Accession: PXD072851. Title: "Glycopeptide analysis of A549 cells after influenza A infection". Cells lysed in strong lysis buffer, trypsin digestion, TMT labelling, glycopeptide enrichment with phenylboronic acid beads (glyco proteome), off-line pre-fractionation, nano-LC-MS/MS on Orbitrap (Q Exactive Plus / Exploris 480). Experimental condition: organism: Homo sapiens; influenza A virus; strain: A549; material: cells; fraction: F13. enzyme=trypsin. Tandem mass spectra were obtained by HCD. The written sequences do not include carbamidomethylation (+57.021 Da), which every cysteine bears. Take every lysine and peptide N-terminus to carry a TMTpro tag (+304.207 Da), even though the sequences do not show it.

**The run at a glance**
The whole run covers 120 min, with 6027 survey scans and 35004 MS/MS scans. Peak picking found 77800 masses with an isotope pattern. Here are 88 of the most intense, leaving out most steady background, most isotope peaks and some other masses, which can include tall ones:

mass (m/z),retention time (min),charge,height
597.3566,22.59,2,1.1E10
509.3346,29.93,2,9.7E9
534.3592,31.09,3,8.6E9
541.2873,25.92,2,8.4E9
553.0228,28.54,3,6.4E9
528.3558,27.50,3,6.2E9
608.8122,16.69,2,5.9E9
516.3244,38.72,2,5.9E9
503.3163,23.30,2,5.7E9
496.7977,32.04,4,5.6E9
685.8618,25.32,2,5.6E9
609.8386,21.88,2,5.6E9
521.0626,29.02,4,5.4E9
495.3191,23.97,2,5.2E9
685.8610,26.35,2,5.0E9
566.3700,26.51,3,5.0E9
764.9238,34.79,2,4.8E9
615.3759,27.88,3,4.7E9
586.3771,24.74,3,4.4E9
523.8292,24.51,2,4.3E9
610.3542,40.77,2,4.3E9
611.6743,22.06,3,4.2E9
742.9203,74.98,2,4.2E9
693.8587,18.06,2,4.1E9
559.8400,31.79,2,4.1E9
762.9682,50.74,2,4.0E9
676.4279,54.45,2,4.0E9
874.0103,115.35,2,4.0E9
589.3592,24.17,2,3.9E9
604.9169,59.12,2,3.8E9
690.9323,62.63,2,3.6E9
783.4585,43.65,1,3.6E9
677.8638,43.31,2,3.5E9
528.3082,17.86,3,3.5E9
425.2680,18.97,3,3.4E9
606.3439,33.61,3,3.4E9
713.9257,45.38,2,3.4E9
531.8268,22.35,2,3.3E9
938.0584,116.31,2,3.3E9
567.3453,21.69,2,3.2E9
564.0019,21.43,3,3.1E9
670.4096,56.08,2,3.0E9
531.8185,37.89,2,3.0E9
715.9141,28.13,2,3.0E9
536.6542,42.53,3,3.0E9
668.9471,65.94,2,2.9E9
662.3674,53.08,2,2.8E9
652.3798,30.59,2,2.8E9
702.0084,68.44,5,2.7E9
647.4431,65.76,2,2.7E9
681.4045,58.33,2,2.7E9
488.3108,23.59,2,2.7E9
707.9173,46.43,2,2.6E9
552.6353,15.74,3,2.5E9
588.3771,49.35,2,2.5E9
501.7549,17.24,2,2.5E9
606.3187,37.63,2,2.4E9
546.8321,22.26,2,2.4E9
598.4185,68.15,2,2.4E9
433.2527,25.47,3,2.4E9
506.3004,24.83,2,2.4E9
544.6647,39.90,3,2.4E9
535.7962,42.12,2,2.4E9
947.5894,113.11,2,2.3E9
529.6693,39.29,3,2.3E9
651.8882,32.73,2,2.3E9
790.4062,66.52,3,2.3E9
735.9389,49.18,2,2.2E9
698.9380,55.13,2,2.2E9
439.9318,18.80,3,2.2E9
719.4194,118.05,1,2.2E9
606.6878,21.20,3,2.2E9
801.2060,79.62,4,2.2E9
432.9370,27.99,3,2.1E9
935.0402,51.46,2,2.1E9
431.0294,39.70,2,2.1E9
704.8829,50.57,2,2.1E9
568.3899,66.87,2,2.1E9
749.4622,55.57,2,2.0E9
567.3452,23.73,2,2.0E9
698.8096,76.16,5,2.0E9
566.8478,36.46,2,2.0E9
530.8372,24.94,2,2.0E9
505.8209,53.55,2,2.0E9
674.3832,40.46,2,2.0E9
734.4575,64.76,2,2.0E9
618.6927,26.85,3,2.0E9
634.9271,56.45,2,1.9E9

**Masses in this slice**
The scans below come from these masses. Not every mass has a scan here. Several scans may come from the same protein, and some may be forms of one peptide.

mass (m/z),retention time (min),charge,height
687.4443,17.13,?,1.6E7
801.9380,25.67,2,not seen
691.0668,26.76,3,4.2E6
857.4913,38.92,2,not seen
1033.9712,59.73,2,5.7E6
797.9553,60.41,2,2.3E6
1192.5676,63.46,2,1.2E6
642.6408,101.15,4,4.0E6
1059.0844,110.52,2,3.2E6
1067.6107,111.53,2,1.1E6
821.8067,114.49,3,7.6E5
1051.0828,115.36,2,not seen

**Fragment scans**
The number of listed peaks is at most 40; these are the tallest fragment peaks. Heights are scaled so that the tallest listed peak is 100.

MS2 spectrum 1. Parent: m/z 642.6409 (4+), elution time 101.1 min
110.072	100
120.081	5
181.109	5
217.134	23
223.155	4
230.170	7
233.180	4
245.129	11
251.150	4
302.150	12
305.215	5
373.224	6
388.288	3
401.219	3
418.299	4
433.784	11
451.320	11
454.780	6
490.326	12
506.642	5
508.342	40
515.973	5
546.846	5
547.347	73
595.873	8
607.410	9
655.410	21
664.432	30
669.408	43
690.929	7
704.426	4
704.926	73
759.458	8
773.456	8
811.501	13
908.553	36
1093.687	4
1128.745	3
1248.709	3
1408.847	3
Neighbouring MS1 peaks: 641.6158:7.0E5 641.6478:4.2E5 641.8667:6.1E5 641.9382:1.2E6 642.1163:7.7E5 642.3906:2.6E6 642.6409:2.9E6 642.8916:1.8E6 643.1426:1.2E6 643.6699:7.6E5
Explained peaks: 110.072 imm. H | 704.926 b7++ | 547.347 b4++ | 669.408 b6++ | 508.342 y2 | 908.553 y6 | 664.432 y4 | 217.134 internal PF-CO | 811.501 y5 | 302.150 internal PFG | 490.326 b3++ | 433.784 b2++ | 451.320 y1 | 245.129 internal PF | 607.410 y3 | 773.456 b8++ | 595.873 b5++ | 454.780 y6++ | 305.215 tag ion | 120.081 imm. F | 515.973 b8+++ | 223.155 internal HL-CO | 1093.687 b4 | 251.150 internal HL | 401.219 internal PFGV | 1408.847 b7
Putative IDs:
#1 EKINPFAHLPFGVGK as its M+1 isotope (99%)
Protein: 1,25-dihydroxyvitamin D(3) 24-hydroxylase, mitochondrial (CYP24A1, Q07973)

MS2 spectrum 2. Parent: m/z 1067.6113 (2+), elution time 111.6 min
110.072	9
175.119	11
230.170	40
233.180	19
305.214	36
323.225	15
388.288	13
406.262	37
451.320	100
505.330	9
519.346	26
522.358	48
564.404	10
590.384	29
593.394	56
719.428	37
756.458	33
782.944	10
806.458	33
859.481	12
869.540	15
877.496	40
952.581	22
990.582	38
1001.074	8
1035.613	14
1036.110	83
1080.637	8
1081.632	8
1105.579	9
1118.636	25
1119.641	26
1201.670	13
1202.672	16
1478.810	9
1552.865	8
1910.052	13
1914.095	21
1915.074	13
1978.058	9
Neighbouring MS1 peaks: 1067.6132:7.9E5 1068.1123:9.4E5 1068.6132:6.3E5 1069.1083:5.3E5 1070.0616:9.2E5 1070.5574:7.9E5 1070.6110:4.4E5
Explained peaks: 451.320 y1 | 593.394 y3 | 522.358 y2 | 877.496 b6 | 990.582 b7 | 406.262 b1 | 719.428 b4 | 305.214 tag ion | 756.458 y4 | 806.458 b5 | 590.384 b3 | 1119.641 b8 13C | 519.346 b2 | 1118.636 b8 | 952.581 y6-CH4SO | 1202.672 b9-CH4SO 13C | 869.540 y5 | 1035.613 prec-CH4SO++ | 1201.670 b9-CH4SO | 859.481 b6-H2O | 505.330 y2-NH3 | 1081.632 y7-CH4SO 13C | 1080.637 y7-CH4SO
Putative IDs:
#1 TLAESALQM(+15.99)LYAAK (99%)
Protein: Talin-2 (TLN2, Q9Y4G6)

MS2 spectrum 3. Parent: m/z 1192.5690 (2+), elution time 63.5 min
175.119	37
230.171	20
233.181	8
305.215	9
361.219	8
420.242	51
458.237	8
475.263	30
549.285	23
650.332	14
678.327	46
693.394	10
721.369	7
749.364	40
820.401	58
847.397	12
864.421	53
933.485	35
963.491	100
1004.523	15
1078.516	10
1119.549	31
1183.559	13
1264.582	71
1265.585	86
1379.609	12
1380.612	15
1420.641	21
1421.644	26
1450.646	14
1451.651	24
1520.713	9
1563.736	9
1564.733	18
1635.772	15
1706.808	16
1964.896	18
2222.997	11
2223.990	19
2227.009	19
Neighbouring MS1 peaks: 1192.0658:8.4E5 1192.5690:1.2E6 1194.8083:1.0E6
Explained peaks: 963.491 y8 | 1265.585 y11 13C | 1264.582 y11 | 820.401 b5 | 864.421 y7 | 420.242 b1 | 678.327 b3 | 749.364 b4 | 175.119 y1 | 933.485 b6 | 1119.549 b8 | 475.263 y4 | 1421.644 b11 13C | 1451.651 y13 13C | 549.285 b2 | 1420.641 b11 | 1564.733 y14 13C | 1004.523 b7 | 1380.612 y12 13C | 1450.646 y13 | 650.332 a3 | 1183.559 prec-NH3++ | 847.397 y7-NH3 | 1379.609 y12 | 1078.516 y9 | 305.215 tag ion | 1563.736 y14 | 458.237 y4-NH3 | 361.219 y3 | 721.369 a4
Putative IDs:
#1 DEEAALADGEDVPYENSVR as its M+1 isotope (99%)
Protein: Serine/threonine-protein kinase SMG1 (SMG1, Q96Q15)

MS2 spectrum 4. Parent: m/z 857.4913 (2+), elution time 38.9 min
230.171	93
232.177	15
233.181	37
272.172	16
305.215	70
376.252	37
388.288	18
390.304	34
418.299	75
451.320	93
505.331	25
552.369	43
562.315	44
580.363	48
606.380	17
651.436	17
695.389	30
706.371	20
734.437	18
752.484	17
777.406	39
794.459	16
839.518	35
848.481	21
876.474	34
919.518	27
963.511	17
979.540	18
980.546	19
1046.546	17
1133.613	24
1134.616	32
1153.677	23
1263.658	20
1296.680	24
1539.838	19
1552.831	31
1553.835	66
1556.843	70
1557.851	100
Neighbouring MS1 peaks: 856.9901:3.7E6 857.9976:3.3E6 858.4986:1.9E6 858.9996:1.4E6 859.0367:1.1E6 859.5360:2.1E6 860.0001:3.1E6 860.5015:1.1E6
Explained peaks: 451.320 y1 | 418.299 b1 | 305.215 tag ion | 580.363 y2 | 390.304 a1 | 1134.616 b8 13C | 695.389 y3 | 919.518 b6 | 505.331 b2 | 1133.613 b8 | 848.481 prec-NH3++ | 980.546 y6 13C | 979.540 y6 | 734.437 b4 | 606.380 b3 | 794.459 y4
Putative IDs:
#1 LSTQGQVDEK as its M+1 isotope (99%)
Protein: Serine/threonine-protein kinase SMG1 (SMG1, Q96Q15)

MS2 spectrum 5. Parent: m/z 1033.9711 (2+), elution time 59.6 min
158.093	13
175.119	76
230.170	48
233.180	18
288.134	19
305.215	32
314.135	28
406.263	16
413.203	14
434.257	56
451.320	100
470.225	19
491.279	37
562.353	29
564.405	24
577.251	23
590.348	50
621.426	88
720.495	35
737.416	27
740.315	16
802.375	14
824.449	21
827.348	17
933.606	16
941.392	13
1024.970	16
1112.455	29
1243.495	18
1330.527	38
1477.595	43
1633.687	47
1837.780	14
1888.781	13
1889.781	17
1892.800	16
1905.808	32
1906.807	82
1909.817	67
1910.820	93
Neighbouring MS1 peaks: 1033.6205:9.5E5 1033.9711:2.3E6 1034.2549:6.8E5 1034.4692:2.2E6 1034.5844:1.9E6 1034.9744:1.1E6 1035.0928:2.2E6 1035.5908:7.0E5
Explained peaks: 175.119 y1 | 434.257 b1 | 590.348 b3 | 1633.687 y15 | 1477.595 y13 | 1330.527 y12 | 491.279 b2 | 305.215 tag ion | 1112.455 y10 | 562.353 a3 | 737.416 b4 | 577.251 y5 | 824.449 b5 | 1243.495 y11 | 827.348 y7 | 406.263 a1 | 1024.970 prec-H2O++ | 740.315 y6 | 941.392 y8 | 158.093 y1-NH3
Putative IDs:
#1 EGVFSMGNNSYGQCGR (99%)
Protein: RCC1-like G exchanging factor-like protein (RCC1L, Q96I51)

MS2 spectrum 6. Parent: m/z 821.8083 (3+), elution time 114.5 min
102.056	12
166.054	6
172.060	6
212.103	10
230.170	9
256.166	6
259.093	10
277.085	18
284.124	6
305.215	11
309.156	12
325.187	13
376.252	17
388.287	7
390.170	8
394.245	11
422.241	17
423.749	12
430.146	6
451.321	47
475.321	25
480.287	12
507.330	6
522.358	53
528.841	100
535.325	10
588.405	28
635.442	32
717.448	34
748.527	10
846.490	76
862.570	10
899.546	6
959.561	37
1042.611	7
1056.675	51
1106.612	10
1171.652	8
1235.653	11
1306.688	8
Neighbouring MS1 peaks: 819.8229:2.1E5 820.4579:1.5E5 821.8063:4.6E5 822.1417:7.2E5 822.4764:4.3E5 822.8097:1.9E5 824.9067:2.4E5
Explained peaks: 528.841 y7++ | 846.490 b5 | 522.358 y2 | 1056.675 y7 | 451.321 y1 | 717.448 b4 | 635.442 y3 | 588.405 b3 | 475.321 b2 | 277.085 internal M(+15.99)E | 376.252 b1 | 422.241 internal PPNL | 325.187 internal PNL | 309.156 internal PPN | 102.056 imm. E | 305.215 tag ion | 1235.653 b8 | 1106.612 b7 | 748.527 y4 | 862.570 y5 | 259.093 internal EE | 212.103 internal PN | 535.325 internal PPNLL | 390.170 internal ELM(+15.99) | 1171.652 b8-CH4SO | 1306.688 b9 | 1042.611 b7-CH4SO
Putative IDs:
#1 AVLEELM(+15.99)EATPPNLLAK (99%)
Protein: Serine/threonine-protein kinase SMG1 (SMG1, Q96Q15)

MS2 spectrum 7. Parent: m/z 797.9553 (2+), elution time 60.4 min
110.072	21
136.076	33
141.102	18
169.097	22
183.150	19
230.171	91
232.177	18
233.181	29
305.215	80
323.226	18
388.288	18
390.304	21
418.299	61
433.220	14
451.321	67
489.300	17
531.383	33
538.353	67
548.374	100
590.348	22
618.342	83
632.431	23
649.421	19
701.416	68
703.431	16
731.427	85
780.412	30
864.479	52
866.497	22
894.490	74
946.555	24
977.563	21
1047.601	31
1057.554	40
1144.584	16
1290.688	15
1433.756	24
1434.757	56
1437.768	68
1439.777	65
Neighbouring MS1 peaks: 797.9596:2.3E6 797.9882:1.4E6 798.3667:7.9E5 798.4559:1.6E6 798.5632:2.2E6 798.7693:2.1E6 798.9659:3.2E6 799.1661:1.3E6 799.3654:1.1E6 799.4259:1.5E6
Explained peaks: 731.427 b4 | 618.342 b3 | 305.215 tag ion | 894.490 b5 | 701.416 y3 | 538.353 y2 | 451.321 y1 | 864.479 y4 | 1057.554 b6 | 136.076 imm. Y | 866.497 a5 | 590.348 a3 | 977.563 y5 | 489.300 b2 | 1144.584 b7 | 703.431 a4
Putative IDs:
#1 PSELYYSK (99%)
Protein: Serine/threonine-protein kinase SMG1 (SMG1, Q96Q15)

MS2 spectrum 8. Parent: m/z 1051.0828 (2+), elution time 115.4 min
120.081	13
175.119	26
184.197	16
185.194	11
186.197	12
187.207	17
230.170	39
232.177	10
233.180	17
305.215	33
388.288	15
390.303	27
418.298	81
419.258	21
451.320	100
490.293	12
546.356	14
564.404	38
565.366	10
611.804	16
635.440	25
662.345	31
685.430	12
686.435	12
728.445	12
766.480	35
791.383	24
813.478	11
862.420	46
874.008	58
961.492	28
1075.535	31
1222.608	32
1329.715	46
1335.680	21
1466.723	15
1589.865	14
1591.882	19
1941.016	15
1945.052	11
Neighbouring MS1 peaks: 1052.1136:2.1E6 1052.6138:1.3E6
Explained peaks: 451.320 y1 | 862.420 b6 | 564.404 y2 | 766.480 y4 | 305.215 tag ion | 1222.608 b9 | 662.345 b4 | 1075.535 b8 | 961.492 b7 | 635.440 y3 | 791.383 b5 | 1335.680 b10 | 419.258 b1 | 1466.723 b11 | 120.081 imm. F | 490.293 b2
Putative IDs:
#1 NAGDEAVNFIMAIK (99%)
Protein: 1,25-dihydroxyvitamin D(3) 24-hydroxylase, mitochondrial (CYP24A1, Q07973)

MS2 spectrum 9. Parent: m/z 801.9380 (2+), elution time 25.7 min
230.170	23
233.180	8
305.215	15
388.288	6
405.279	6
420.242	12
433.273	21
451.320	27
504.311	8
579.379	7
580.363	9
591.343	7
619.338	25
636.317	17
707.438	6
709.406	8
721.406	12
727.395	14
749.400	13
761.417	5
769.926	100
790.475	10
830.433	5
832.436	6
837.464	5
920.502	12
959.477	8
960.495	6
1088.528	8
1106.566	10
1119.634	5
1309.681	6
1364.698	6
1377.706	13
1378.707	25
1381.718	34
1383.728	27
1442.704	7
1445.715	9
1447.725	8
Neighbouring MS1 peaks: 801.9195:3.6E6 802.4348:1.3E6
Explained peaks: 451.320 y1 | 636.317 b3 | 305.215 tag ion | 749.400 b4 | 420.242 b1 | 721.406 a4 | 790.475 y4-CH4SO | 579.379 y2 | 960.495 b6-CH4SO | 832.436 b5-CH4SO | 707.438 y3 | 1119.634 y7-CH4SO
Putative IDs:
#1 DSEIM(+15.99)QQK (90%)
Protein: Small EDRK-rich factor 2 (SERF2, P84101)

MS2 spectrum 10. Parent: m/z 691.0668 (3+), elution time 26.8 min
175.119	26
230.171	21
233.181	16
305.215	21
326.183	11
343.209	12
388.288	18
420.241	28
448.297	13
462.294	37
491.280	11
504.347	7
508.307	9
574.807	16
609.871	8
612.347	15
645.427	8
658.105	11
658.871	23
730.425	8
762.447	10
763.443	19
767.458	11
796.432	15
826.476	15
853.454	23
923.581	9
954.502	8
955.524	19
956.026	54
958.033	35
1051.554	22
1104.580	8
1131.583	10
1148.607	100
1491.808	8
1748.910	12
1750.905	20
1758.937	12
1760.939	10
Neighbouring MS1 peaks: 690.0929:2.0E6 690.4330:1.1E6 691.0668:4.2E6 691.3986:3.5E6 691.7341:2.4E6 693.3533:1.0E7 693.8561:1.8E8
Explained peaks: 1148.607 y12 | 462.294 b3++ | 420.241 b1 | 175.119 y1 | 853.454 y9 | 1051.554 y11 | 305.215 tag ion | 574.807 y12++ | 796.432 y8 | 826.476 y14++ | 612.347 y6 | 343.209 y3 | 491.280 b2 | 326.183 y3-NH3 | 1131.583 y12-NH3 | 923.581 b3 | 609.871 b6++ | 730.425 b9++ | 954.502 y10 | 504.347 internal AK
Putative IDs:
#1 DAKPPTGPSPATPAR (99%)
Protein: P2Y purinoceptor 2 (P2RY2, P41231)

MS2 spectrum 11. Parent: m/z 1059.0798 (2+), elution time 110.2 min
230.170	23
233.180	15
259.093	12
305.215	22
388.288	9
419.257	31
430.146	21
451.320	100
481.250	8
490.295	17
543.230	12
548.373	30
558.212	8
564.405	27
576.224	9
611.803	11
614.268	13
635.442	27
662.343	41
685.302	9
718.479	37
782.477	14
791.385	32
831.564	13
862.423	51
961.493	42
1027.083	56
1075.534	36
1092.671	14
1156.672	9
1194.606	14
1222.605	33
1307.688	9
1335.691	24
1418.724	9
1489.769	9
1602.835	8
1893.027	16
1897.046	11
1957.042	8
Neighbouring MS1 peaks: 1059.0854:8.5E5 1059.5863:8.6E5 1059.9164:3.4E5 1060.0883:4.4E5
Relative to scan 8, this peptide measures about 15.99 Da heavier. The peaks in common include that scan's b6, b7, b8, b9, b10, y1, y2 and y3. Moved by the same mass: scan 8's y4 to 782.477.
Explained peaks: 451.320 y1 | 1027.083 prec-CH4SO++ | 862.423 b6 | 961.493 b7 | 662.343 b4 | 718.479 y4-CH4SO | 1075.534 b8 | 1222.605 b9 | 791.385 b5 | 419.257 b1 | 635.442 y3 | 564.405 y2 | 1335.691 b10 | 305.215 tag ion | 490.295 b2 | 1092.671 y7-CH4SO | 782.477 y4 | 1194.606 a9 | 831.564 y5-CH4SO | 1307.688 a10 | 1156.672 y7 | 1489.769 b12-CH4SO | 1418.724 b11-CH4SO
Putative IDs:
#1 NAGDEAVNFIM(+15.99)AIK (99%)
Protein: 1,25-dihydroxyvitamin D(3) 24-hydroxylase, mitochondrial (CYP24A1, Q07973)

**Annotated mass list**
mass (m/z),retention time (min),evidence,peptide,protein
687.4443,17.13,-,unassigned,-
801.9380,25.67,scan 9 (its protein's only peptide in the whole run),DSEIM(+15.99)QQK,SERF2 (rests on one peptide)
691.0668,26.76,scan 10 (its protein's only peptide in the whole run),DAKPPTGPSPATPAR,P2RY2 (rests on one peptide)
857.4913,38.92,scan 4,LSTQGQVDEK as its M+1 isotope,SMG1
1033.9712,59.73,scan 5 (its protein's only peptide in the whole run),EGVFSMGNNSYGQCGR,RCC1L (rests on one peptide)
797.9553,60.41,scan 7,PSELYYSK,SMG1
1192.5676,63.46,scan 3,DEEAALADGEDVPYENSVR as its M+1 isotope,SMG1
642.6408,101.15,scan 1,EKINPFAHLPFGVGK as its M+1 isotope,CYP24A1
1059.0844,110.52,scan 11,NAGDEAVNFIM(+15.99)AIK,CYP24A1
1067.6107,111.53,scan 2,TLAESALQM(+15.99)LYAAK,TLN2
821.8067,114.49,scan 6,AVLEELM(+15.99)EATPPNLLAK,SMG1
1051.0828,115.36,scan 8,NAGDEAVNFIMAIK,CYP24A1

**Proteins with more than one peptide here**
- Scans 1, 8 and 11: 2 peptides of 1,25-dihydroxyvitamin D(3) 24-hydroxylase, mitochondrial (CYP24A1, Q07973). These scans cover residues 230-243 and 445-459 of its 514 residues.
- Scans 3, 4, 6 and 7: 4 peptides of Serine/threonine-protein kinase SMG1 (SMG1, Q96Q15). These scans cover residues 1469-1478, 2249-2256, 2282-2298 and 3435-3453 of its 3661 residues.